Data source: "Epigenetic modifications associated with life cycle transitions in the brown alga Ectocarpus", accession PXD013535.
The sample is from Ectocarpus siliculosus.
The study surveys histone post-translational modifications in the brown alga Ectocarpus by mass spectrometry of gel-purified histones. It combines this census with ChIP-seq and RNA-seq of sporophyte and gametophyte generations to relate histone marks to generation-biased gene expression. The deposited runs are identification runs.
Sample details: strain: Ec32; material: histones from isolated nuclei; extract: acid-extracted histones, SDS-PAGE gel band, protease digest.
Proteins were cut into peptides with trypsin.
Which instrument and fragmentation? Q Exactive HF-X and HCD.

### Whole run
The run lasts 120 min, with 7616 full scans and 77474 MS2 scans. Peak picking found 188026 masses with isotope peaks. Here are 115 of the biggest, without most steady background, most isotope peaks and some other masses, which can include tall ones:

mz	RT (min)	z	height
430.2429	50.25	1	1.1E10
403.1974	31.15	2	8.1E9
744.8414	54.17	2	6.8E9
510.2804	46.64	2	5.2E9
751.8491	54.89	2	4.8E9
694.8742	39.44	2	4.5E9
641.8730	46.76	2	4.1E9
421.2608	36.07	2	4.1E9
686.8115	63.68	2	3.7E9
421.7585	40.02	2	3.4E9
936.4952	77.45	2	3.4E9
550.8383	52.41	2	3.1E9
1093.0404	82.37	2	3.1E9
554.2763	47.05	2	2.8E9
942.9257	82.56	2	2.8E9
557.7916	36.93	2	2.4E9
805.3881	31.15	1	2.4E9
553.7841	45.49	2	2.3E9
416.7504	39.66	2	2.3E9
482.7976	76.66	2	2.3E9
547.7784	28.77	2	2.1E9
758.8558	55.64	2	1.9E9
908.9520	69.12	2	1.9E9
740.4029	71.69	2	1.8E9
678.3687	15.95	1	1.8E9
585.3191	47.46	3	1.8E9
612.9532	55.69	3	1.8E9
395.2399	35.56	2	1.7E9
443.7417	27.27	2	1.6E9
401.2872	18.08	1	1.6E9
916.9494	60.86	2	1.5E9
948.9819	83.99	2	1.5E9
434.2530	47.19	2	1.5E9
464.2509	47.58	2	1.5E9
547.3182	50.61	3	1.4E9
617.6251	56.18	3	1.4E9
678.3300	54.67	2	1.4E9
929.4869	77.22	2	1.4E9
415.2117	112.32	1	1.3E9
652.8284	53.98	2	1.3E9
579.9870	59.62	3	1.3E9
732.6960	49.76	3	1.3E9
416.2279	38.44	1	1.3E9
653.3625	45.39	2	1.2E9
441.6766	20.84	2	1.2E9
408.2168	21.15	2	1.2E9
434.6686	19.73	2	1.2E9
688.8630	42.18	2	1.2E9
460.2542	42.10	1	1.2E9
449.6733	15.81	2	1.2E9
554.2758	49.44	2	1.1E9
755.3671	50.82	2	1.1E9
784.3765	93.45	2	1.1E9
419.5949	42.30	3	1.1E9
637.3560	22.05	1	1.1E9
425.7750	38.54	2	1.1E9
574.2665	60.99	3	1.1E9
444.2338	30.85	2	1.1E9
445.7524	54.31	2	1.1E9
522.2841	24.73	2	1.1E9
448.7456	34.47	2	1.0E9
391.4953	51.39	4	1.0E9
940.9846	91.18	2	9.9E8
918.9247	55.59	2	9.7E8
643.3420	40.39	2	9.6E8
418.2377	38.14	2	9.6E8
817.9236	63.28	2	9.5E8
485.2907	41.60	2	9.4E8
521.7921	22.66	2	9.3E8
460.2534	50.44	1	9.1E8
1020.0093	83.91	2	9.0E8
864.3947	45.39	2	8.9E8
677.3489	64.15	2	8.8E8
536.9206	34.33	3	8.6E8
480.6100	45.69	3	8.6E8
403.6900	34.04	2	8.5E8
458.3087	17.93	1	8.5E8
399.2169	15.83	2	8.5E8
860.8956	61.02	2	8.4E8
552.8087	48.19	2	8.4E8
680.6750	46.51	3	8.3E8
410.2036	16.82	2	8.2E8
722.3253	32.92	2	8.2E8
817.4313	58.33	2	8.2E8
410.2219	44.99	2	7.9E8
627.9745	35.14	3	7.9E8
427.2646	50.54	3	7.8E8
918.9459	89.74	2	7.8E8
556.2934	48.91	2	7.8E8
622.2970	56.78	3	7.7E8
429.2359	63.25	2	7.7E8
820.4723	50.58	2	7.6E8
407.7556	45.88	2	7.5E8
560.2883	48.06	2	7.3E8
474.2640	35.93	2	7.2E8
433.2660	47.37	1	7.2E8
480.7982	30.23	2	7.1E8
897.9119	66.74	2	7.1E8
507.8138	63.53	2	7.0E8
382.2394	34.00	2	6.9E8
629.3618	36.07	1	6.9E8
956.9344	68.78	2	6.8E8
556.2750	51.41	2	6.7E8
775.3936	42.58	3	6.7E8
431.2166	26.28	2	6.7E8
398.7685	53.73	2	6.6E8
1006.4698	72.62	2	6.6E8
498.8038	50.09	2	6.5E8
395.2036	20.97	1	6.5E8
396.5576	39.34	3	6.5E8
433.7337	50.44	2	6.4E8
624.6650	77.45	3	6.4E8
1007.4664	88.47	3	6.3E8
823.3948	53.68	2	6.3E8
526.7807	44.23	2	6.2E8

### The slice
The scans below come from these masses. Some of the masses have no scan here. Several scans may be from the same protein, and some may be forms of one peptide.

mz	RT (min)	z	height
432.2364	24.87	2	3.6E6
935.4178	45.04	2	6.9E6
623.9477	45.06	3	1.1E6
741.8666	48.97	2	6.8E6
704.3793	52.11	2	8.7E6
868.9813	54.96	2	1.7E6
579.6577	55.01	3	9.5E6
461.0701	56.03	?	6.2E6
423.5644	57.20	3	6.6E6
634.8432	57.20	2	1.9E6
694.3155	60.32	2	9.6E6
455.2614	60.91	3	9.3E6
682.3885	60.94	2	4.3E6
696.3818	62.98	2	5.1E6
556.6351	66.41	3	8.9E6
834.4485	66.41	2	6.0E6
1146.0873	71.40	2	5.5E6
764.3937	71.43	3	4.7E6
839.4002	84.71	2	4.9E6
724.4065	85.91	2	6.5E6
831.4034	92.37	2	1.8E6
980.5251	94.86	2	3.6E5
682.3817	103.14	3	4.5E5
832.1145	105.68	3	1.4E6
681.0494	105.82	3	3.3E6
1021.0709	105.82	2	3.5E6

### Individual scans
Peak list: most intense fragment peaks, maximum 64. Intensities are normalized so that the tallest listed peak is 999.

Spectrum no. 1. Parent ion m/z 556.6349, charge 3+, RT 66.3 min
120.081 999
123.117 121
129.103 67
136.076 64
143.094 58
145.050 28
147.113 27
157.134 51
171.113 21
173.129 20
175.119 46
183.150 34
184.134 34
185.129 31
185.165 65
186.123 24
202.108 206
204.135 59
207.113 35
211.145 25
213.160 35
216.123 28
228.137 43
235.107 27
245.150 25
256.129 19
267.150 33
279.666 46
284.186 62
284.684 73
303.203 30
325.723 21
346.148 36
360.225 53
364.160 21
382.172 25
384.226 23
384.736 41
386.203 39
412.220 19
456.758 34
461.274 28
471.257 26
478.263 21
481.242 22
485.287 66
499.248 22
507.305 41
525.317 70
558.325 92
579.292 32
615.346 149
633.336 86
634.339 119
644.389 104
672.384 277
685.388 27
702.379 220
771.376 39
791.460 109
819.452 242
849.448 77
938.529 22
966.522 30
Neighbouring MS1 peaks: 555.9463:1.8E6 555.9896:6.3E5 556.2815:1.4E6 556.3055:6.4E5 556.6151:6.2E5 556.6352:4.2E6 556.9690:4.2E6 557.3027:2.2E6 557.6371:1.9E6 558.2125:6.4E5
Suggested sequence: RPIASFFFSGPTGVGK
Probability: 99%
Close rivals: nothing close
Protein: ATP-dependent Clp protease ATP-binding subunit clpA homolog (clpC, D1J7B8)
Assigned peaks:
m/z 147.113: y1
m/z 204.135: y2
m/z 303.203: y3
m/z 360.225: y4
m/z 461.274: y5
m/z 558.325: y6
m/z 279.666: y6 2+
m/z 615.346: y7
m/z 702.379: y8
m/z 849.448: y9
m/z 525.317: b5
m/z 672.384: b6
m/z 819.452: b7
m/z 966.522: b8
m/z 129.103: y1-H2O
m/z 186.123: y2-H2O
m/z 175.119: b3-H2O 2+
m/z 507.305: b5-H2O
m/z 644.389: a6
m/z 791.460: a7
m/z 938.529: a8
m/z 157.134: internal IA-CO
m/z 183.150: internal PI-CO
m/z 185.129: internal IA
m/z 207.113: internal SF-CO
m/z 211.145: internal PI
m/z 235.107: internal SF
m/z 256.129: internal GPT
m/z 412.220: internal PTGVG
m/z 120.081: immonium F

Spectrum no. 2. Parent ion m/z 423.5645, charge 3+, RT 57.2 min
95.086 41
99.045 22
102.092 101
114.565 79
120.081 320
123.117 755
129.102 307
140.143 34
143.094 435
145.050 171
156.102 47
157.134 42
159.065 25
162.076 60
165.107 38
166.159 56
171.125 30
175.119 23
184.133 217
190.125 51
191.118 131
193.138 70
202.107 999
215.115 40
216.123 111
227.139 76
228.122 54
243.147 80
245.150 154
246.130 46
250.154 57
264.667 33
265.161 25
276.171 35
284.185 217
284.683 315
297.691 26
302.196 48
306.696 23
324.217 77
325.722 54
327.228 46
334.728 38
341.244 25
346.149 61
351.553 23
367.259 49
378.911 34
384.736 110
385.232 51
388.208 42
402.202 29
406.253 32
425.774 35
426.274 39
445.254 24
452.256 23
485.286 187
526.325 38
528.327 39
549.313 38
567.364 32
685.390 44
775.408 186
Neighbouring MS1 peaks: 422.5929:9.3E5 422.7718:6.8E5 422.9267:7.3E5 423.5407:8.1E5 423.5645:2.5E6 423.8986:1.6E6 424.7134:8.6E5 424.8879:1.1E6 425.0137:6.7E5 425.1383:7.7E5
Suggested sequence: AFFKPEFLNR
Probability: 90%
Close rivals: nothing close
Protein: ATP-dependent Clp protease ATP-binding subunit clpA homolog (clpC, D1J7B8)
Assigned peaks:
m/z 175.119: y1
m/z 549.313: y4
m/z 775.408: y6
m/z 388.208: y6 2+
m/z 452.256: y7 2+
m/z 191.118: a2
m/z 120.081: immonium F

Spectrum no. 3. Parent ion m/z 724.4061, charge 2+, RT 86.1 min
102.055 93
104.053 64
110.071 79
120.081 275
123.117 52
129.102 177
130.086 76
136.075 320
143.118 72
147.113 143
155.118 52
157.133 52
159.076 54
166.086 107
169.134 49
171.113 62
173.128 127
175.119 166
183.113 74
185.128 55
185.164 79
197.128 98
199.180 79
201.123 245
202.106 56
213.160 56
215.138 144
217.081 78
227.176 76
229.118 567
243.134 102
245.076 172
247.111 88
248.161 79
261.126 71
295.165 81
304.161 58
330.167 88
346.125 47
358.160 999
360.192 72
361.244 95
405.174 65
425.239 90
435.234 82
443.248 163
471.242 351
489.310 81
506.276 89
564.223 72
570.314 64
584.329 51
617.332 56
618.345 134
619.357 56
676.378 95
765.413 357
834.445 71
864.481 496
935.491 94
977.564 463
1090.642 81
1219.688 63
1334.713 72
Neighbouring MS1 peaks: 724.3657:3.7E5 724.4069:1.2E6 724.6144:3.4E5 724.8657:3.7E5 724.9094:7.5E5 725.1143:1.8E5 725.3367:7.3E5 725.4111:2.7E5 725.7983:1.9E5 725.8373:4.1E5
Suggested sequence: IDEIIVFEQLTK
Probability: 99%
Close rivals: nothing close
Protein: ATP-dependent Clp protease ATP-binding subunit clpA homolog (clpC, D1J7B8)
Assigned peaks:
m/z 147.113: y1
m/z 248.161: y2
m/z 361.244: y3
m/z 618.345: y5
m/z 765.413: y6
m/z 864.481: y7
m/z 977.564: y8
m/z 1090.642: y9
m/z 1219.688: y10
m/z 1334.713: y11
m/z 229.118: b2
m/z 358.160: b3
m/z 471.242: b4
m/z 584.329: b5
m/z 129.102: y1-H2O
m/z 130.086: y1-NH3
m/z 201.123: a2
m/z 330.167: a3
m/z 443.248: a4
m/z 185.164: internal IV-CO
m/z 197.128: internal LT-H2O
m/z 199.180: internal II-CO
m/z 213.160: internal IV
m/z 215.138: internal LT
m/z 217.081: internal DE-CO
m/z 227.176: internal II
m/z 243.134: internal EI
m/z 245.076: internal DE
m/z 405.174: internal FEQ
m/z 102.055: immonium E
m/z 120.081: immonium F
Likely also present: VM(+15.99)LMPEDKPETDLIM(+15.99)IATGTGIAPYR [z=4] - y1 175.119, b2 247.111, b3 360.192, y3 435.234, y5 619.357, y6 676.378, y8 834.445, y9 935.491

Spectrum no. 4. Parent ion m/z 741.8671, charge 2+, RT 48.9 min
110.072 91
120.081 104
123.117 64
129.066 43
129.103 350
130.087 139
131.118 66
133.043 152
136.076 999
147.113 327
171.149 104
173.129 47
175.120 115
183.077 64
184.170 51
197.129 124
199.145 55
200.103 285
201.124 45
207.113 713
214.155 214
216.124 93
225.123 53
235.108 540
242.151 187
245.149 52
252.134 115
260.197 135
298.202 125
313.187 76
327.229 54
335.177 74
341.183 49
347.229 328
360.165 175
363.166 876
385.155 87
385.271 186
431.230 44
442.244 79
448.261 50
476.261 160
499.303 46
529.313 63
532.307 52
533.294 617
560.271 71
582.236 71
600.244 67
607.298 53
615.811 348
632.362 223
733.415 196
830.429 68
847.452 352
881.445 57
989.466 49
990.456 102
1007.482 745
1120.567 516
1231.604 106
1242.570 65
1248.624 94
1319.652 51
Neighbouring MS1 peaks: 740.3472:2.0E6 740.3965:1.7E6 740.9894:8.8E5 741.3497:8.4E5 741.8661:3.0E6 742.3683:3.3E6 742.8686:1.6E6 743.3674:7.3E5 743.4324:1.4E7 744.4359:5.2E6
Suggested sequence: YAQLC(+57.02)NTVGESLK
Probability: 99%
Close rivals: nothing close
Protein: ATP-dependent Clp protease ATP-binding subunit clpA homolog (clpC, D1J7B8)
Assigned peaks:
m/z 147.113: y1
m/z 260.197: y2
m/z 347.229: y3
m/z 533.294: y5
m/z 632.362: y6
m/z 733.415: y7
m/z 847.452: y8
m/z 1007.482: y9
m/z 1120.567: y10
m/z 1248.624: y11
m/z 1319.652: y12
m/z 235.108: b2
m/z 363.166: b3
m/z 129.103: y1-H2O
m/z 130.087: y1-NH3
m/z 830.429: y8-NH3
m/z 990.456: y9-NH3
m/z 1231.604: y11-NH3
m/z 615.811: y11-H2O 2+
m/z 207.113: a2
m/z 173.129: internal TV-CO
m/z 200.103: internal AQ
m/z 201.124: internal TV
m/z 214.155: internal QL-CO
m/z 242.151: internal QL
m/z 313.187: internal AQL
m/z 133.043: immonium C(cam)
m/z 136.076: immonium Y

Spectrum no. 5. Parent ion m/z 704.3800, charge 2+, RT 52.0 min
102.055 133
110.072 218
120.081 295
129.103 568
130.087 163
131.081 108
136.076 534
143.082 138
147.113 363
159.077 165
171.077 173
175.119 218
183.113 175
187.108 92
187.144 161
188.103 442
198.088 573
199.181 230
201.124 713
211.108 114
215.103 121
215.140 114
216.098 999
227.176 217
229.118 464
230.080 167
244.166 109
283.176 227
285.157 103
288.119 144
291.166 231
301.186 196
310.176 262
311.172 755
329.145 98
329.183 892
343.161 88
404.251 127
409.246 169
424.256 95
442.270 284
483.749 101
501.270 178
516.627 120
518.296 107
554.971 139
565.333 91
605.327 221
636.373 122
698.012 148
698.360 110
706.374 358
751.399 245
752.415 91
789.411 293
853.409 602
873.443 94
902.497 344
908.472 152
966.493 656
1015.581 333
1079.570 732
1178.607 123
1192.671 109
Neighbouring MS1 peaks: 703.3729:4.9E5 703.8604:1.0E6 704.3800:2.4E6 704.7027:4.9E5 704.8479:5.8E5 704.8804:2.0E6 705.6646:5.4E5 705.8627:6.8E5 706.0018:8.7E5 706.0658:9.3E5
Suggested sequence: NTILIM(+15.99)TSNLGSK
Probability: 99%
Close rivals: nothing close
Protein: ATP-dependent Clp protease ATP-binding subunit clpA homolog (clpC, D1J7B8)
Assigned peaks:
m/z 147.113: y1
m/z 291.166: y3
m/z 404.251: y4
m/z 518.296: y5
m/z 605.327: y6
m/z 706.374: y7
m/z 853.409: y8
m/z 966.493: y9
m/z 483.749: y9 2+
m/z 1079.570: y10
m/z 1192.671: y11
m/z 216.098: b2
m/z 329.183: b3
m/z 442.270: b4
m/z 129.103: y1-H2O
m/z 130.087: y1-NH3
m/z 501.270: y5-NH3
m/z 789.411: y8-CH4SO
m/z 902.497: y9-CH4SO
m/z 1015.581: y10-CH4SO
m/z 198.088: b2-H2O
m/z 311.172: b3-H2O
m/z 424.256: b4-H2O
m/z 873.443: b8-NH3
m/z 188.103: a2
m/z 301.186: a3
m/z 187.144: internal TI-CO
m/z 199.181: internal IL-CO
m/z 215.140: internal TI
m/z 227.176: internal IL
m/z 285.157: internal NLG

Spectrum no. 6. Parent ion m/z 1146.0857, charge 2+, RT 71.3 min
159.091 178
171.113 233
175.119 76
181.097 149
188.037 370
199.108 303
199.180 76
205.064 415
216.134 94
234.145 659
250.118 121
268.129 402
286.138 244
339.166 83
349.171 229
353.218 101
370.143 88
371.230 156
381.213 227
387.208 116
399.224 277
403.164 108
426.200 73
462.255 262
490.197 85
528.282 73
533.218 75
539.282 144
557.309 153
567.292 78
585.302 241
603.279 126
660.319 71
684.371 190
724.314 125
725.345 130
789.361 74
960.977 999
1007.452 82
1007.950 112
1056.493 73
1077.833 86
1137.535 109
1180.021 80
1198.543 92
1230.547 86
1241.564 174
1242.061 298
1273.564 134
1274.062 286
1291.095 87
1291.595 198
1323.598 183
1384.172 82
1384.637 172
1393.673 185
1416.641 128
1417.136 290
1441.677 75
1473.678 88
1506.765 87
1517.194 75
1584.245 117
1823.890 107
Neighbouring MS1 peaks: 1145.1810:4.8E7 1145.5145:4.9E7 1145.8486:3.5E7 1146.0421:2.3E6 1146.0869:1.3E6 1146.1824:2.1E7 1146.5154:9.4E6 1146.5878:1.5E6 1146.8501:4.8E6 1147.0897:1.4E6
Suggested sequence: LIGSPPGYIGYNEGGQLTEAVR
Probability: 60%
Close rivals: another sequence or form [40%]
Protein: ATP-dependent Clp protease ATP-binding subunit clpA homolog (clpC, D1J7B8), if the peptide is right
Assigned peaks:
m/z 175.119: y1
m/z 1393.673: y13
m/z 1506.765: y14
m/z 1823.890: y17
m/z 960.977: y18 2+
m/z 371.230: b4
m/z 557.309: y5-H2O
m/z 660.319: y12-NH3 2+
m/z 353.218: b4-H2O
m/z 199.180: a2

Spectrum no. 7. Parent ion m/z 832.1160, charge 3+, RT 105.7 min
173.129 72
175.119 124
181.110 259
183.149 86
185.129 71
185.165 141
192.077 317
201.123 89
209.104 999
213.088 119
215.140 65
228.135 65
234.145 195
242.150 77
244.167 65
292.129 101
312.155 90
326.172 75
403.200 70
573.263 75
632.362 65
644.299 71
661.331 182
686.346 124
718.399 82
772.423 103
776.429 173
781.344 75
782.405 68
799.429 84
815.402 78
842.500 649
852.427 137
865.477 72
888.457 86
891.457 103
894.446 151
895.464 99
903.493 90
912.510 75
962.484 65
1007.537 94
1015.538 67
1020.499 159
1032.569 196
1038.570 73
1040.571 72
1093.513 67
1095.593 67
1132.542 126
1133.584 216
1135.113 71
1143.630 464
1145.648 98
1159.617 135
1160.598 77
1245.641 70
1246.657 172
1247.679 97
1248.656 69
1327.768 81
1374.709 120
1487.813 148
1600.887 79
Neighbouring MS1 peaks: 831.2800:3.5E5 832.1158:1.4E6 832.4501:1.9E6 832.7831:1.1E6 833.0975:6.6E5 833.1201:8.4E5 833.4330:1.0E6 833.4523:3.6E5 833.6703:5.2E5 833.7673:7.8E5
Suggested sequence: AHPDVFNLLLQILEDGRLTDSK
Probability: 99%
Close rivals: nothing close
Protein: ATP-dependent Clp protease ATP-binding subunit clpA homolog (clpC, D1J7B8)
Assigned peaks:
m/z 234.145: y2
m/z 776.429: y7
m/z 891.457: y8
m/z 1020.499: y9
m/z 1133.584: y10
m/z 1246.657: y11
m/z 1374.709: y12
m/z 1487.813: y13
m/z 1600.887: y14
m/z 1143.630: y20 2+
m/z 209.104: b2
m/z 894.446: b8
m/z 1007.537: b9
m/z 1248.656: b11
m/z 888.457: b16 2+
m/z 1135.113: y20-NH3 2+
m/z 181.110: a2
m/z 1247.679: precursor 2+
m/z 213.088: internal PD
m/z 215.140: internal LT
m/z 228.135: internal NL
m/z 242.150: internal LQ
m/z 312.155: internal PDV

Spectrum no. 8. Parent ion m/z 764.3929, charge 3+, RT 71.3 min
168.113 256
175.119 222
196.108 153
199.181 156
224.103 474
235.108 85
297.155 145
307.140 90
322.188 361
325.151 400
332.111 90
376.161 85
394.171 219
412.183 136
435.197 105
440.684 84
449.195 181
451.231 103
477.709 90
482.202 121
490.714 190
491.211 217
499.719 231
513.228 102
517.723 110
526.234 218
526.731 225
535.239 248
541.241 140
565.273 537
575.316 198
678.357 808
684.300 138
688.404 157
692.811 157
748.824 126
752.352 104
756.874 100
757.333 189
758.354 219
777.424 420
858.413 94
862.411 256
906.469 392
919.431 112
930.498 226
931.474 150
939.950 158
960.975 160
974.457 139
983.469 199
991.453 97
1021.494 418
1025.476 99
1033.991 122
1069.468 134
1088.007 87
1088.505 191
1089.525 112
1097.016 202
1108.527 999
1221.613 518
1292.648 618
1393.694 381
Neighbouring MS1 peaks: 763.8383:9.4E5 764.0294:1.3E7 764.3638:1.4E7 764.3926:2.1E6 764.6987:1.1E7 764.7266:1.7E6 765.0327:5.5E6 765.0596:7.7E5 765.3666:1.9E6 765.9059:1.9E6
Suggested sequence: LIGSPPGYIGYNEGGQLTEAVR
Probability: 90%
Close rivals: nothing close
Protein: ATP-dependent Clp protease ATP-binding subunit clpA homolog (clpC, D1J7B8)
Assigned peaks:
m/z 175.119: y1
m/z 575.316: y5
m/z 688.404: y6
m/z 930.498: y9
m/z 1393.694: y13
m/z 960.975: y18 2+
m/z 1089.525: y21 2+
m/z 199.181: a2

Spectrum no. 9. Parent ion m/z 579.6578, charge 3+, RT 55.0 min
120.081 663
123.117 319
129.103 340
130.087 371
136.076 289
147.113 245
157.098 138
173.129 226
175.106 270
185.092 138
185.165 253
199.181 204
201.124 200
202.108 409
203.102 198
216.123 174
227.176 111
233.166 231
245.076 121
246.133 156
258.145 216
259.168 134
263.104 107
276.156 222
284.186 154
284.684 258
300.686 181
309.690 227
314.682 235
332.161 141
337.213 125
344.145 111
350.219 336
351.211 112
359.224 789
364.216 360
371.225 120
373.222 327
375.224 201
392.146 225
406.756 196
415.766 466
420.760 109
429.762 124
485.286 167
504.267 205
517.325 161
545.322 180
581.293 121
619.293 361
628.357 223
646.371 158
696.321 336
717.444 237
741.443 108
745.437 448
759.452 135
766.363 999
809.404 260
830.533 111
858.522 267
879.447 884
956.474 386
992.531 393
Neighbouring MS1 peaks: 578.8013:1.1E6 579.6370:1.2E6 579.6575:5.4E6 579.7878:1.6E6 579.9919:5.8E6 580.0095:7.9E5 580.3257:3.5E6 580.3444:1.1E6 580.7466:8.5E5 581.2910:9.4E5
Suggested sequence: RKPYTVILFDEVEK
Probability: 99%
Close rivals: nothing close
Protein: ATP-dependent Clp protease ATP-binding subunit clpA homolog (clpC, D1J7B8)
Assigned peaks:
m/z 147.113: y1
m/z 276.156: y2
m/z 375.224: y3
m/z 504.267: y4
m/z 619.293: y5
m/z 766.363: y6
m/z 879.447: y7
m/z 992.531: y8
m/z 545.322: b4
m/z 646.371: b5
m/z 745.437: b6
m/z 373.222: b6 2+
m/z 858.522: b7
m/z 429.762: b7 2+
m/z 129.103: y1-H2O
m/z 130.087: y1-NH3
m/z 258.145: y2-H2O
m/z 628.357: b5-H2O
m/z 314.682: b5-H2O 2+
m/z 364.216: b6-H2O 2+
m/z 420.760: b7-H2O 2+
m/z 517.325: a4
m/z 717.444: a6
m/z 173.129: internal TV-CO
m/z 199.181: internal IL-CO
m/z 201.124: internal TV
m/z 227.176: internal IL
m/z 245.076: internal DE
m/z 263.104: internal FD
m/z 344.145: internal DEV
m/z 392.146: internal FDE
m/z 120.081: immonium F
m/z 136.076: immonium Y
Likely also present: TTFIDEGTFK [z=2] - b2 203.102, y5 581.293, y6 696.321, y7 809.404, y8 956.474

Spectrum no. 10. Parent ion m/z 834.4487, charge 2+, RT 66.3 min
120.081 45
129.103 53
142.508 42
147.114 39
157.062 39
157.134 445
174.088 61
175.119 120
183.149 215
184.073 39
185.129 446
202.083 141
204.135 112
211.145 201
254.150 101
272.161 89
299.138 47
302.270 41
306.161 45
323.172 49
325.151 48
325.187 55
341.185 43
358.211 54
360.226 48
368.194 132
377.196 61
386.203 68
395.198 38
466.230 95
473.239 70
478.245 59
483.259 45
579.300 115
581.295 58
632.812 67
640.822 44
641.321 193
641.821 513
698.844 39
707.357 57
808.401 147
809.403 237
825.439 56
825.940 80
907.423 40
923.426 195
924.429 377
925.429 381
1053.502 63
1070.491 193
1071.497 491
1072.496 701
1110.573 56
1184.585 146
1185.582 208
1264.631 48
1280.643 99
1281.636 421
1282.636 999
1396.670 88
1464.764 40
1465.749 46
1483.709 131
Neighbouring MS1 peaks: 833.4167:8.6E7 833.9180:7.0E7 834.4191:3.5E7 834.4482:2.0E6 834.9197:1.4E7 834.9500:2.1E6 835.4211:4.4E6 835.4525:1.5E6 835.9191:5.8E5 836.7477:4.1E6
The same neutral mass as scan 1, in a different charge state and at about the same time. Recurring here: scan 1's y1, y2 and y4.
Suggested sequence: RPIASFFFSGPTGVGK
Probability: 90%
Close rivals: nothing close
Protein: ATP-dependent Clp protease ATP-binding subunit clpA homolog (clpC, D1J7B8)
Assigned peaks:
m/z 147.114: y1
m/z 204.135: y2
m/z 360.226: y4
m/z 1110.573: b10
m/z 1464.764: b14
m/z 129.103: y1-H2O
m/z 825.439: precursor-H2O 2+
m/z 825.940: precursor-NH3 2+
m/z 120.081: immonium F
Likely also present: ALSNPLFDTQTTAMR [z=2] - y1 175.119, b2 185.129, b3 272.161, y2 306.161, y3 377.196, b4 386.203, y4 478.245, b5 483.259, y6 707.357, y7 808.401, y8 923.426, y9 1070.491

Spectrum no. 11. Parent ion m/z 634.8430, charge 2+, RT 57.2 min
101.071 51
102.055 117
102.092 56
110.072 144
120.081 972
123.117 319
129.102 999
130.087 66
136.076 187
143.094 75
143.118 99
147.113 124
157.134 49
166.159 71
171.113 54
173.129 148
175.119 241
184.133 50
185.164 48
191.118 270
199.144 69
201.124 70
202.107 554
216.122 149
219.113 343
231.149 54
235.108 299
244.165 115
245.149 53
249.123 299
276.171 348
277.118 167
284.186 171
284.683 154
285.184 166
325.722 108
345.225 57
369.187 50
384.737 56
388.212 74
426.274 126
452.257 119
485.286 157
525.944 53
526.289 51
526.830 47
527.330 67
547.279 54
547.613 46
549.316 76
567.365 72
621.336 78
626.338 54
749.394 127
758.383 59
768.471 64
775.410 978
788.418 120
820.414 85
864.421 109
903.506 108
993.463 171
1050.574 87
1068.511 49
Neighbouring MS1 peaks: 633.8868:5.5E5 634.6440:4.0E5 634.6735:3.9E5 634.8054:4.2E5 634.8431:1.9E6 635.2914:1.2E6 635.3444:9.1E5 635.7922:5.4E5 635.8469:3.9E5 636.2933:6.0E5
Same neutral mass as scan 2, in a different charge state and at about the same time. The peaks in common include scan 2's y1, y4, y6, y6 2+ and y7 2+.
Suggested sequence: AFFKPEFLNR
Probability: 99%
Close rivals: nothing close
Protein: ATP-dependent Clp protease ATP-binding subunit clpA homolog (clpC, D1J7B8)
Assigned peaks:
m/z 175.119: y1
m/z 549.316: y4
m/z 775.410: y6
m/z 388.212: y6 2+
m/z 903.506: y7
m/z 452.257: y7 2+
m/z 1050.574: y8
m/z 219.113: b2
m/z 758.383: y6-NH3
m/z 191.118: a2
m/z 102.055: immonium E
m/z 120.081: immonium F

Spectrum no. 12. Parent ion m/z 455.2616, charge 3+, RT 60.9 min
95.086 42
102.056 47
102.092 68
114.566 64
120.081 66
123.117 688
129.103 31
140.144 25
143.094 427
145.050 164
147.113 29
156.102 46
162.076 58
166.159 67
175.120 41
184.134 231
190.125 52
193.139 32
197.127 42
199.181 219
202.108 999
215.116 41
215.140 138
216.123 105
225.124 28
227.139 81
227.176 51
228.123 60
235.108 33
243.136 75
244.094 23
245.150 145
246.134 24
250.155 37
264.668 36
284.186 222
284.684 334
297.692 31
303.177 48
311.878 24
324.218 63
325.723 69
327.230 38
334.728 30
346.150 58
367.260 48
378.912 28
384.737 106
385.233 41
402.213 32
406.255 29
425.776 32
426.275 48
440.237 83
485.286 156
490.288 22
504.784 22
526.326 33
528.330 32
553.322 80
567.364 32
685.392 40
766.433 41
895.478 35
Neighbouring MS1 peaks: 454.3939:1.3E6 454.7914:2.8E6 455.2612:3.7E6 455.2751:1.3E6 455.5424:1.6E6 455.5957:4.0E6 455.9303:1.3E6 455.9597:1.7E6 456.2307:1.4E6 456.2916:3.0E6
Suggested sequence: LLELENVLHQR
Probability: 90%
Close rivals: nothing close
Protein: ATP-dependent Clp protease ATP-binding subunit clpA homolog (clpC, D1J7B8)
Assigned peaks:
m/z 175.120: y1
m/z 303.177: y2
m/z 440.237: y3
m/z 553.322: y4
m/z 766.433: y6
m/z 895.478: y7
m/z 504.784: y8 2+
m/z 227.176: b2
m/z 199.181: a2
m/z 102.056: immonium E

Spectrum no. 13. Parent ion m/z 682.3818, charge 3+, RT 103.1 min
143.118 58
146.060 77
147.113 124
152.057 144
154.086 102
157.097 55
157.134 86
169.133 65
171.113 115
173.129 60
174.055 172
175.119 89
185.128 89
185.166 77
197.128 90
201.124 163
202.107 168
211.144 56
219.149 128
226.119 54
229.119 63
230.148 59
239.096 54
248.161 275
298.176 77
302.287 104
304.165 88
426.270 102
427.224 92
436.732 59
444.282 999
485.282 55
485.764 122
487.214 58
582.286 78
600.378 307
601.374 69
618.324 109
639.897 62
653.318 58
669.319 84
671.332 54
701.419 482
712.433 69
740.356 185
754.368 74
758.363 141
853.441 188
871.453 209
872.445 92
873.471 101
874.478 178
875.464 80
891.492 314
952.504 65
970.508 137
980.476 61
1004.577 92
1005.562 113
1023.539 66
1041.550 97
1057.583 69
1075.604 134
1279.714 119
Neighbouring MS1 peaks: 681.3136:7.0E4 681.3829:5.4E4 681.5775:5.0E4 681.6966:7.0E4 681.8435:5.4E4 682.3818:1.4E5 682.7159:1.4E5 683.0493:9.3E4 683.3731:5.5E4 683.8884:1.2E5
Suggested sequence: VGSQDIASIVALW(+3.99)TGVPVTK
Probability: 90%
Close rivals: nothing close
Protein: ATP-dependent Clp protease ATP-binding subunit clpA homolog (clpC, D1J7B8)
Assigned peaks:
m/z 147.113: y1
m/z 248.161: y2
m/z 444.282: y4
m/z 600.378: y6
m/z 701.419: y7
m/z 891.492: y8
m/z 1004.577: y9
m/z 1075.604: y10
m/z 157.097: b2
m/z 487.214: b5
m/z 671.332: b7
m/z 758.363: b8
m/z 871.453: b9
m/z 970.508: b10
m/z 1041.550: b11
m/z 230.148: y2-H2O
m/z 426.270: y4-H2O
m/z 873.471: y8-H2O
m/z 874.478: y8-NH3
m/z 226.119: b3-H2O
m/z 582.286: b6-H2O
m/z 653.318: b7-H2O
m/z 740.356: b8-H2O
m/z 853.441: b9-H2O
m/z 952.504: b10-H2O
m/z 1023.539: b11-H2O
m/z 143.118: internal VA-CO
m/z 157.134: internal IA-CO
m/z 169.133: internal VP-CO
m/z 171.113: internal VA
m/z 173.129: internal SI-CO
m/z 185.128: internal IA
m/z 197.128: internal VP
m/z 201.124: internal SI
m/z 229.119: internal DI
m/z 298.176: internal PVT
m/z 304.165: internal LW(+3.99)

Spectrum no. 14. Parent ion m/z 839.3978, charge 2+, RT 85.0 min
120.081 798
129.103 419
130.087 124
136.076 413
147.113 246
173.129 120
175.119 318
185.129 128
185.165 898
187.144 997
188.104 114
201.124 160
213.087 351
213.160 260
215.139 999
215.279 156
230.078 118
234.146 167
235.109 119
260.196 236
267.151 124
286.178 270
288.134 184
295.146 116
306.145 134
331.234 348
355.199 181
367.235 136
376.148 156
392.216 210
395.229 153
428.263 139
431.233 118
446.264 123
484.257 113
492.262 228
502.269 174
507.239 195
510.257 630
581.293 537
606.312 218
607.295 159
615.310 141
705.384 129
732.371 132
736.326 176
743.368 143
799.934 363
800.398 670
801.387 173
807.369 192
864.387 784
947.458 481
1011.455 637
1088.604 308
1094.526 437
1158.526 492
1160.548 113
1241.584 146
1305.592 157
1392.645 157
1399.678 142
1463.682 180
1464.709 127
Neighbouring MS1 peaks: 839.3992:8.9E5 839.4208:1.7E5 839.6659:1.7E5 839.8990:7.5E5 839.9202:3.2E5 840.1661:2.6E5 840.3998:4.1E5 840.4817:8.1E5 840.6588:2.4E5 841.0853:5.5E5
Suggested sequence: TLASFFFGAEDAM(+15.99)VR
Probability: 99%
Close rivals: nothing close
Protein: ATP-dependent Clp protease ATP-binding subunit clpA homolog (clpC, D1J7B8)
Assigned peaks:
m/z 175.119: y1
m/z 492.262: y4
m/z 607.295: y5
m/z 736.326: y6
m/z 807.369: y7
m/z 864.387: y8
m/z 1011.455: y9
m/z 1158.526: y10
m/z 1305.592: y11
m/z 1392.645: y12
m/z 1463.682: y13
m/z 215.139: b2
m/z 286.178: b3
m/z 428.263: y4-CH4SO
m/z 743.368: y7-CH4SO
m/z 947.458: y9-CH4SO
m/z 1094.526: y10-CH4SO
m/z 355.199: b4-H2O
m/z 502.269: b5-H2O
m/z 187.144: a2
m/z 288.134: internal ASF-H2O
m/z 306.145: internal ASF
m/z 120.081: immonium F

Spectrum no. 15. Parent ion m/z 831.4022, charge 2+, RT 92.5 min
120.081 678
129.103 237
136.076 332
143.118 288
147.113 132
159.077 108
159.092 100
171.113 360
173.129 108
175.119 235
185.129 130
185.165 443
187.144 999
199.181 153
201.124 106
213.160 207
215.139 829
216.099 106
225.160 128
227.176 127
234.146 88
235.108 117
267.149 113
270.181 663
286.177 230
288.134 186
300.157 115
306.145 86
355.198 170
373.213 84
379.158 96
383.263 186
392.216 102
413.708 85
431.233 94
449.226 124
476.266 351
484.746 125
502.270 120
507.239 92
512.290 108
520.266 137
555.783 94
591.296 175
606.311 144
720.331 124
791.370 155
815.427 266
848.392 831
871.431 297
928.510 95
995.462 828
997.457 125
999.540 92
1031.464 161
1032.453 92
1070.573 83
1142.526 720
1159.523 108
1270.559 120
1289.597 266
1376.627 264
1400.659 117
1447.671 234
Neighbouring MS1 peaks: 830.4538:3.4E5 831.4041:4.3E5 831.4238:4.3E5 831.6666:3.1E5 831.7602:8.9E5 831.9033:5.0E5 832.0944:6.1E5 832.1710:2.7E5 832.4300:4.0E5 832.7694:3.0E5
Compared with scan 14, this peptide measures about 15.99 Da lighter. The peaks in common include scan 14's b2, b3 and y1. Moved by the same mass: that scan's y4 to 476.266, y5 to 591.296, y6 to 720.331, y7 to 791.370, y8 to 848.392.
Suggested sequence: TLASFFFGAEDAMVR
Probability: 99%
Close rivals: nothing close
Protein: ATP-dependent Clp protease ATP-binding subunit clpA homolog (clpC, D1J7B8)
Assigned peaks:
m/z 175.119: y1
m/z 476.266: y4
m/z 591.296: y5
m/z 720.331: y6
m/z 791.370: y7
m/z 848.392: y8
m/z 995.462: y9
m/z 1142.526: y10
m/z 1289.597: y11
m/z 1376.627: y12
m/z 1447.671: y13
m/z 215.139: b2
m/z 286.177: b3
m/z 373.213: b4
m/z 871.431: b8
m/z 355.198: b4-H2O
m/z 502.270: b5-H2O
m/z 187.144: a2
m/z 159.077: internal AS
m/z 185.129: internal LA
m/z 235.108: internal SF
m/z 288.134: internal ASF-H2O
m/z 306.145: internal ASF
m/z 120.081: immonium F
Likely also present: GLVLIAFSQYLQQC(+57.02)PFDEHVK [z=3] - y1 147.113, b2 171.113, b3 270.181, b4 383.263, y8 1031.464, y9 1159.523, y11 1400.659

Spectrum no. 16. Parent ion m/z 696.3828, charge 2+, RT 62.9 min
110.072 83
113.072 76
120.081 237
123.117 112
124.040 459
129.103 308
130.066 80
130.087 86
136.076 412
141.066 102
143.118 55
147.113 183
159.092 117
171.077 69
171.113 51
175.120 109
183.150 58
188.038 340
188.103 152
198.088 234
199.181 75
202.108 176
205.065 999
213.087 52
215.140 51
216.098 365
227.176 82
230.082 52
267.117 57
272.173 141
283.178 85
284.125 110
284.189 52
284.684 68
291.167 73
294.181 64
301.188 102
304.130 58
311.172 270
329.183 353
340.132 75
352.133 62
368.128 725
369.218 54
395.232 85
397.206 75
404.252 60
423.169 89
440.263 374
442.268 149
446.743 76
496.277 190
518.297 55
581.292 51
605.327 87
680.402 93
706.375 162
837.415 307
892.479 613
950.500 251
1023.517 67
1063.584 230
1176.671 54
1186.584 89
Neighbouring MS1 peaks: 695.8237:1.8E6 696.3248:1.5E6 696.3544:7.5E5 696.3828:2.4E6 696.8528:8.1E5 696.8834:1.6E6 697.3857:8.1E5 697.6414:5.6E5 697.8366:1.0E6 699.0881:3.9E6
Relative to scan 5, the neutral mass is about 15.99 Da lighter. Shared peaks include scan 5's b3, b4, y1, y3, y4, y5, y6 and y7. Shifted by that mass: scan 5's y8 to 837.415, y9 to 950.500, y10 to 1063.584, y11 to 1176.671.
Suggested sequence: NTILIMTSNLGSK
Probability: 99%
Close rivals: nothing close
Protein: ATP-dependent Clp protease ATP-binding subunit clpA homolog (clpC, D1J7B8)
Assigned peaks:
m/z 147.113: y1
m/z 291.167: y3
m/z 404.252: y4
m/z 518.297: y5
m/z 605.327: y6
m/z 706.375: y7
m/z 837.415: y8
m/z 950.500: y9
m/z 1063.584: y10
m/z 1176.671: y11
m/z 216.098: b2
m/z 329.183: b3
m/z 442.268: b4
m/z 129.103: y1-H2O
m/z 130.087: y1-NH3
m/z 198.088: b2-H2O
m/z 311.172: b3-H2O
m/z 188.103: a2
m/z 301.188: a3
Likely also present: GM(+15.99)YMPDAITTFK [z=2] - b2 205.065, y2 294.181, b3 368.128, y3 395.232, y4 496.277, y6 680.402, y8 892.479, y9 1023.517, y10 1186.584

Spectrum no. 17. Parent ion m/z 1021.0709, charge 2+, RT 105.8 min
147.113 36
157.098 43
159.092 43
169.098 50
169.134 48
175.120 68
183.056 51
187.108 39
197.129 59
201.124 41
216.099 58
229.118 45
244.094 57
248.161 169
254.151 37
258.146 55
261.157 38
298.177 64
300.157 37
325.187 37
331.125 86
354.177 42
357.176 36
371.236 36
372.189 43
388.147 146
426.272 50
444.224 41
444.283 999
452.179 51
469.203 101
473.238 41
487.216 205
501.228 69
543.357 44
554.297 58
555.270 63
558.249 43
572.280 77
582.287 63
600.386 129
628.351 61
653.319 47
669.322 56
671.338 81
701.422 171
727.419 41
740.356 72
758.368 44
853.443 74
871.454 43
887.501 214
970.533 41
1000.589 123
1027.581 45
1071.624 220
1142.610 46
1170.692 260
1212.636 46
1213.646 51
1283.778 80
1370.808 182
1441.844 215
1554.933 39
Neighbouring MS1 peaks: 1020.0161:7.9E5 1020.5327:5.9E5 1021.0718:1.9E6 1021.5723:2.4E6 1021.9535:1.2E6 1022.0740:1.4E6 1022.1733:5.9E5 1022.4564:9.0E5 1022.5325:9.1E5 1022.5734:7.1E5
Against scan 13, the neutral mass is about 4.00 Da lighter. Shared peaks include that scan's b5, b7, b8, b9, y1, y2, y4 and y7. Shifted by that mass: scan 13's y8 to 887.501, y9 to 1000.589, y10 to 1071.624.
Suggested sequence: VGSQDIASIVALWTGVPVTK
Probability: 99%
Close rivals: nothing close
Protein: ATP-dependent Clp protease ATP-binding subunit clpA homolog (clpC, D1J7B8)
Assigned peaks:
m/z 147.113: y1
m/z 248.161: y2
m/z 444.283: y4
m/z 543.357: y5
m/z 701.422: y7
m/z 887.501: y8
m/z 1000.589: y9
m/z 1071.624: y10
m/z 1170.692: y11
m/z 1283.778: y12
m/z 1370.808: y13
m/z 1441.844: y14
m/z 1554.933: y15
m/z 157.098: b2
m/z 372.189: b4
m/z 487.216: b5
m/z 671.338: b7
m/z 758.368: b8
m/z 871.454: b9
m/z 970.533: b10
m/z 426.272: y4-H2O
m/z 354.177: b4-H2O
m/z 469.203: b5-H2O
m/z 582.287: b6-H2O
m/z 740.356: b8-H2O
m/z 853.443: b9-H2O
m/z 169.134: internal VP-CO
m/z 197.129: internal VP
m/z 201.124: internal SI
m/z 216.099: internal SQ
m/z 229.118: internal DI
m/z 244.094: internal QD
m/z 254.151: internal GVP
m/z 258.146: internal TGV
m/z 298.177: internal PVT
m/z 300.157: internal DIA
m/z 331.125: internal SQD
m/z 357.176: internal QDI
m/z 388.147: internal GSQD
m/z 444.224: internal WTGV
m/z 159.092: immonium W

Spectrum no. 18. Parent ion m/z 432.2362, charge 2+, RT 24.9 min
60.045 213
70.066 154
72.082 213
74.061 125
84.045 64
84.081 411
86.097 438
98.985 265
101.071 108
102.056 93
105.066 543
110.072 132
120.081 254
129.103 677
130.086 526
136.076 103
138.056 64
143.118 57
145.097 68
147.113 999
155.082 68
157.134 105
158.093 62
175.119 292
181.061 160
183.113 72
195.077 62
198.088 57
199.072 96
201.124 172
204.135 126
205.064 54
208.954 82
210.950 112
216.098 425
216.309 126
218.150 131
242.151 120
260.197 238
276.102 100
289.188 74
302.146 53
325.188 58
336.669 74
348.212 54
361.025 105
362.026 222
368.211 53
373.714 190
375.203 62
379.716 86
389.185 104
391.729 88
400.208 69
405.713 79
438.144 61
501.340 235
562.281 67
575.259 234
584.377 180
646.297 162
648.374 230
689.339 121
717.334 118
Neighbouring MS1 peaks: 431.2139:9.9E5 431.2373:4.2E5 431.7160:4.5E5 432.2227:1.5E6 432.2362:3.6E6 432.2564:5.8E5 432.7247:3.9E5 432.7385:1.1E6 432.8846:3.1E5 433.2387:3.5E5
Suggested sequence: SQM(+15.99)GAIIK
Probability: 99%
Close rivals: nothing close
Protein: ATP-dependent Clp protease ATP-binding subunit clpA homolog (clpC, D1J7B8)
Assigned peaks:
m/z 147.113: y1
m/z 260.197: y2
m/z 501.340: y5
m/z 648.374: y6
m/z 216.098: b2
m/z 129.103: y1-H2O
m/z 130.086: y1-NH3
m/z 584.377: y6-CH4SO
m/z 198.088: b2-H2O
m/z 199.072: b2-NH3
m/z 60.045: a1
m/z 242.151: internal GAI
m/z 276.102: internal M(+15.99)GA
m/z 389.185: internal M(+15.99)GAI
m/z 84.045: immonium Q-NH3
m/z 84.081: immonium K-NH3
m/z 86.097: immonium L/I
m/z 101.071: immonium Q

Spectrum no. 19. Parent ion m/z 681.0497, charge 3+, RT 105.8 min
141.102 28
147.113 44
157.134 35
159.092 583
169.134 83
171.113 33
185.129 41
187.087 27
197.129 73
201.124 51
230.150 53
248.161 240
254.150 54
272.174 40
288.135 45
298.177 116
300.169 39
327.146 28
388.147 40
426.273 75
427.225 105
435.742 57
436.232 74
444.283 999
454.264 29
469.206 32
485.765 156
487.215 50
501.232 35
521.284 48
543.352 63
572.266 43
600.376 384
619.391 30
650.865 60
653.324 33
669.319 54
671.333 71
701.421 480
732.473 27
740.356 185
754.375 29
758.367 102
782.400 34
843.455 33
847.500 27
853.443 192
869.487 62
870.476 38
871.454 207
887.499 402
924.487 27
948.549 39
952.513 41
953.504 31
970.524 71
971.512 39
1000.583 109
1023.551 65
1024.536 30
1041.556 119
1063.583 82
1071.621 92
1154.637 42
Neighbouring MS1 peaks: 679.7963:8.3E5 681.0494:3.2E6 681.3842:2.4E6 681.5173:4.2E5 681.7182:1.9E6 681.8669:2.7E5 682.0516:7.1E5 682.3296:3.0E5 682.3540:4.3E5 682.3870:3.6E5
Same neutral mass as scan 17, at another charge and at about the same time. Shared peaks include scan 17's y1, y2, y4, y5, y7, y8, y9 and y10.
Suggested sequence: VGSQDIASIVALWTGVPVTK
Probability: 99%
Close rivals: nothing close
Protein: ATP-dependent Clp protease ATP-binding subunit clpA homolog (clpC, D1J7B8)
Assigned peaks:
m/z 147.113: y1
m/z 248.161: y2
m/z 444.283: y4
m/z 543.352: y5
m/z 600.376: y6
m/z 701.421: y7
m/z 887.499: y8
m/z 1000.583: y9
m/z 1071.621: y10
m/z 487.215: b5
m/z 671.333: b7
m/z 758.367: b8
m/z 871.454: b9
m/z 970.524: b10
m/z 1041.556: b11
m/z 1154.637: b12
m/z 230.150: y2-H2O
m/z 426.273: y4-H2O
m/z 869.487: y8-H2O
m/z 870.476: y8-NH3
m/z 435.742: y8-NH3 2+
m/z 469.206: b5-H2O
m/z 653.324: b7-H2O
m/z 740.356: b8-H2O
m/z 853.443: b9-H2O
m/z 952.513: b10-H2O
m/z 1023.551: b11-H2O
m/z 1024.536: b11-NH3
m/z 843.455: a9
m/z 157.134: internal IA-CO
m/z 169.134: internal VP-CO
m/z 171.113: internal VA
m/z 185.129: internal IA
m/z 197.129: internal VP
m/z 201.124: internal SI
m/z 254.150: internal GVP
m/z 272.174: internal LW-CO
m/z 288.135: internal WT
m/z 298.177: internal PVT
m/z 300.169: internal LW
m/z 388.147: internal GSQD
m/z 159.092: immonium W

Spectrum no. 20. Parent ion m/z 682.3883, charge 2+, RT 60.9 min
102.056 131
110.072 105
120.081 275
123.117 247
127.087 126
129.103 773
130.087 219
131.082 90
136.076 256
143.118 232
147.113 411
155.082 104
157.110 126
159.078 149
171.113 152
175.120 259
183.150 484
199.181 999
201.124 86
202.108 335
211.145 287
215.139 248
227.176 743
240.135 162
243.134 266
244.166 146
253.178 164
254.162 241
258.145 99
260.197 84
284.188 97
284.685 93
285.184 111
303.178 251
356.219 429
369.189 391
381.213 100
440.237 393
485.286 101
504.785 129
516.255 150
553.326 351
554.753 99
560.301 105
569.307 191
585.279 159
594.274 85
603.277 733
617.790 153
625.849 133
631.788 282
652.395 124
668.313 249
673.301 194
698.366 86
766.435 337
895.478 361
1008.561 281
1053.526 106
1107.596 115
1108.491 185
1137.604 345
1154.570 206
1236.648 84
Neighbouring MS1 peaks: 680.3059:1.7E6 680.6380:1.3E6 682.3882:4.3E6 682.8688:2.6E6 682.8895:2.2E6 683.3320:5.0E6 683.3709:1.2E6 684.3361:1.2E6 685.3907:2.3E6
Same neutral mass as scan 12, in a different charge state and at about the same time. Shared peaks include scan 12's b2, y1, y2, y3, y4, y6, y7 and y8 2+.
Suggested sequence: LLELENVLHQR
Probability: 99%
Close rivals: nothing close
Protein: ATP-dependent Clp protease ATP-binding subunit clpA homolog (clpC, D1J7B8)
Assigned peaks:
m/z 175.120: y1
m/z 303.178: y2
m/z 440.237: y3
m/z 553.326: y4
m/z 652.395: y5
m/z 766.435: y6
m/z 895.478: y7
m/z 1008.561: y8
m/z 504.785: y8 2+
m/z 1137.604: y9
m/z 569.307: y9 2+
m/z 625.849: y10 2+
m/z 227.176: b2
m/z 356.219: b3
m/z 157.110: y1-H2O
m/z 560.301: y9-H2O 2+
m/z 199.181: a2
m/z 102.056: immonium E
m/z 110.072: immonium H

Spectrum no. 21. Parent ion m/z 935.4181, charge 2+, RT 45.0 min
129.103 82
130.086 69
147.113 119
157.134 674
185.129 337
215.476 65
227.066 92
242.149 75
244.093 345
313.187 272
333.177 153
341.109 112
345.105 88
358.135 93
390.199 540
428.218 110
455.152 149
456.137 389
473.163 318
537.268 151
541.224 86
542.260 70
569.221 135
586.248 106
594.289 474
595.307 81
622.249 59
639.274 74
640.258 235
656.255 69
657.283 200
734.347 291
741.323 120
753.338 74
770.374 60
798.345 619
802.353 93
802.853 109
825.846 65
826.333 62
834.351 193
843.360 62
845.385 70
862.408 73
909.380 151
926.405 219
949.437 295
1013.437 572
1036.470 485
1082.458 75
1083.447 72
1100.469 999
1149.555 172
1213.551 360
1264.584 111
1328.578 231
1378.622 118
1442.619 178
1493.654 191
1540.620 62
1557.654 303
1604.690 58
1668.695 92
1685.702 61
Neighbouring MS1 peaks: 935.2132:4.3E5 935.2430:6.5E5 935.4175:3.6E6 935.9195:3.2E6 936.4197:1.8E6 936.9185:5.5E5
Suggested sequence: AIQDNDLSSQGM(+15.99)GFGGEK
Probability: 99%
Close rivals: nothing close
Protein: ATP-dependent Clp protease ATP-binding subunit clpA homolog (clpC, D1J7B8)
Assigned peaks:
m/z 147.113: y1
m/z 333.177: y3
m/z 390.199: y4
m/z 537.268: y5
m/z 594.289: y6
m/z 741.323: y7
m/z 798.345: y8
m/z 926.405: y9
m/z 1013.437: y10
m/z 1100.469: y11
m/z 1213.551: y12
m/z 1328.578: y13
m/z 1442.619: y14
m/z 1557.654: y15
m/z 1685.702: y16
m/z 843.360: y16 2+
m/z 185.129: b2
m/z 313.187: b3
m/z 428.218: b4
m/z 542.260: b5
m/z 657.283: b6
m/z 770.374: b7
m/z 129.103: y1-H2O
m/z 130.086: y1-NH3
m/z 734.347: y8-CH4SO
m/z 862.408: y9-CH4SO
m/z 909.380: y9-NH3
m/z 949.437: y10-CH4SO
m/z 1036.470: y11-CH4SO
m/z 1082.458: y11-H2O
m/z 1083.447: y11-NH3
m/z 1149.555: y12-CH4SO
m/z 1264.584: y13-CH4SO
m/z 1378.622: y14-CH4SO
m/z 1493.654: y15-CH4SO
m/z 1540.620: y15-NH3
m/z 1668.695: y16-NH3
m/z 834.351: y16-H2O 2+
m/z 639.274: b6-H2O
m/z 640.258: b6-NH3
m/z 753.338: b7-NH3
m/z 157.134: a2
m/z 242.149: internal IQ
m/z 244.093: internal QD
m/z 345.105: internal DND
m/z 358.135: internal QDN
m/z 473.163: internal QDND

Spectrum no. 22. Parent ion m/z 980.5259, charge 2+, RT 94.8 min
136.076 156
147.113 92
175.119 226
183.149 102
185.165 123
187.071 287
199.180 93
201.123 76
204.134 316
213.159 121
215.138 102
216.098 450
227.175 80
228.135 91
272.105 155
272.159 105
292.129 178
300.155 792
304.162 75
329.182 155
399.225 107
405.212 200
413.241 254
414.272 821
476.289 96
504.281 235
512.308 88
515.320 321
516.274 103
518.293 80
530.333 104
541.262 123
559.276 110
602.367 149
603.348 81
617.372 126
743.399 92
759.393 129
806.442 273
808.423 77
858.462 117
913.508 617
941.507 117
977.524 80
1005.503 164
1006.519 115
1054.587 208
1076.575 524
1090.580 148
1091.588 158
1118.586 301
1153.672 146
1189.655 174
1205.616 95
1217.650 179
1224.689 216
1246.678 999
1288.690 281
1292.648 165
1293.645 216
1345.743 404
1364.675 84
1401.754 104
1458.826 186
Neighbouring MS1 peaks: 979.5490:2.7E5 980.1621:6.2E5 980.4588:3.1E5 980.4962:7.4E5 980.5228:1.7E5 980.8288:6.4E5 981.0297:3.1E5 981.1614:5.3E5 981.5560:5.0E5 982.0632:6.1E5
Suggested sequence: TNITEIAVIM(+15.99)VNDLIER
Probability: 99%
Close rivals: nothing close
Protein: ATP-dependent Clp protease ATP-binding subunit clpA homolog (clpC, D1J7B8)
Assigned peaks:
m/z 175.119: y1
m/z 304.162: y2
m/z 530.333: y4
m/z 759.393: y6
m/z 858.462: y7
m/z 1005.503: y8
m/z 1118.586: y9
m/z 1217.650: y10
m/z 1288.690: y11
m/z 1401.754: y12
m/z 216.098: b2
m/z 329.182: b3
m/z 559.276: b5
m/z 743.399: b7
m/z 941.507: y8-CH4SO
m/z 1054.587: y9-CH4SO
m/z 1224.689: y11-CH4SO
m/z 541.262: b5-H2O
Likely also present: GEIIVDGESLFSLNTASDGGGIYQTPIGK [z=3] - y1 147.113, b2 187.071, y2 204.134, b3 300.155, b4 413.241, y4 414.272, b5 512.308, y5 515.320, y7 806.442, y12 1205.616, y13 1292.648

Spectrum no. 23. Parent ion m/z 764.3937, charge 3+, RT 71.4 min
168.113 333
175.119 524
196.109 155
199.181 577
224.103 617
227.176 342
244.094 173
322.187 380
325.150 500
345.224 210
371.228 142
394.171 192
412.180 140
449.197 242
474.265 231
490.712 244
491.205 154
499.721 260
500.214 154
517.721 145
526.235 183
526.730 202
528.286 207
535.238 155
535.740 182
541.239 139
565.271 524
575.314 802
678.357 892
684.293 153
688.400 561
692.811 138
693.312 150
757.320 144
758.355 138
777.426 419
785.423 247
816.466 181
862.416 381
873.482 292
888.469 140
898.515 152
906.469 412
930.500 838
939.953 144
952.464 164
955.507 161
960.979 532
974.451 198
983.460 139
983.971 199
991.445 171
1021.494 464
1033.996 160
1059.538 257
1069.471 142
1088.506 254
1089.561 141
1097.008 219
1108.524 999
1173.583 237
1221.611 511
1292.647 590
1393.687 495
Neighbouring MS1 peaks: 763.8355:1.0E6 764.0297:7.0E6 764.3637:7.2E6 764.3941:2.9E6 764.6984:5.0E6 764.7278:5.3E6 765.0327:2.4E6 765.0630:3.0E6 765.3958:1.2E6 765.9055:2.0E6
Same precursor as scan 8 and at about the same time. The peaks in common include scan 8's y1, y5, y6, y9, y13 and y18 2+.
Suggested sequence: LIGSPPGYIGYNEGGQLTEAVR
Probability: 99%
Close rivals: nothing close
Protein: ATP-dependent Clp protease ATP-binding subunit clpA homolog (clpC, D1J7B8)
Assigned peaks:
m/z 175.119: y1
m/z 345.224: y3
m/z 474.265: y4
m/z 575.314: y5
m/z 688.400: y6
m/z 816.466: y7
m/z 873.482: y8
m/z 930.500: y9
m/z 1059.538: y10
m/z 1173.583: y11
m/z 1393.687: y13
m/z 960.979: y18 2+
m/z 1089.561: y21 2+
m/z 227.176: b2
m/z 371.228: b4
m/z 785.423: b8
m/z 898.515: b9
m/z 952.464: y18-NH3 2+
m/z 199.181: a2
m/z 244.094: internal EGG
m/z 528.286: internal PPGYI

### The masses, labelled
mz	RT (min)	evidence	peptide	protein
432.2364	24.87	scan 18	SQM(+15.99)GAIIK	clpC
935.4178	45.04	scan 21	AIQDNDLSSQGM(+15.99)GFGGEK	clpC
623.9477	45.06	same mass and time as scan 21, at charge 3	AIQDNDLSSQGM(+15.99)GFGGEK	clpC
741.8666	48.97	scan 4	YAQLC(+57.02)NTVGESLK	clpC
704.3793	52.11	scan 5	NTILIM(+15.99)TSNLGSK	clpC
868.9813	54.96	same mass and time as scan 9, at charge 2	RKPYTVILFDEVEK	clpC
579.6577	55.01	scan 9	RKPYTVILFDEVEK	clpC
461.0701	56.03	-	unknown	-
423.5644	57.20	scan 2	AFFKPEFLNR	clpC
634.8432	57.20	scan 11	AFFKPEFLNR	clpC
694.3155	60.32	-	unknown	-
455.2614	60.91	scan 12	LLELENVLHQR	clpC
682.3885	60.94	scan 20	LLELENVLHQR	clpC
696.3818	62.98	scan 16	NTILIMTSNLGSK	clpC
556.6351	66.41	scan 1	RPIASFFFSGPTGVGK	clpC
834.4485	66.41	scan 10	RPIASFFFSGPTGVGK	clpC
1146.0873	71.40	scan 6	LIGSPPGYIGYNEGGQLTEAVR (uncertain)	clpC, if the peptide is right
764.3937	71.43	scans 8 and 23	LIGSPPGYIGYNEGGQLTEAVR	clpC
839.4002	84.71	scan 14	TLASFFFGAEDAM(+15.99)VR	clpC
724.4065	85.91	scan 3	IDEIIVFEQLTK	clpC
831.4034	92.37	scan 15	TLASFFFGAEDAMVR	clpC
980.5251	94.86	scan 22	TNITEIAVIM(+15.99)VNDLIER	clpC
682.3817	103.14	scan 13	VGSQDIASIVALW(+3.99)TGVPVTK	clpC
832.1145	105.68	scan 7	AHPDVFNLLLQILEDGRLTDSK	clpC
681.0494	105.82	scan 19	VGSQDIASIVALWTGVPVTK	clpC
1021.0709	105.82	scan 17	VGSQDIASIVALWTGVPVTK	clpC

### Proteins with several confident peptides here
- Scans 1, 2, 3, 4, 5, 7, 8, 9, 10, 11, 12, 13, 14, 15, 16, 17, 18, 19, 20, 21, 22 and 23: 14 peptides of ATP-dependent Clp protease ATP-binding subunit clpA homolog (clpC, D1J7B8). These scans cover residues 477-484, 500-519, 528-538, 565-580, 586-600, 615-672, 680-710 and 718-769 of its 903 residues. Scan 6 may belong here too.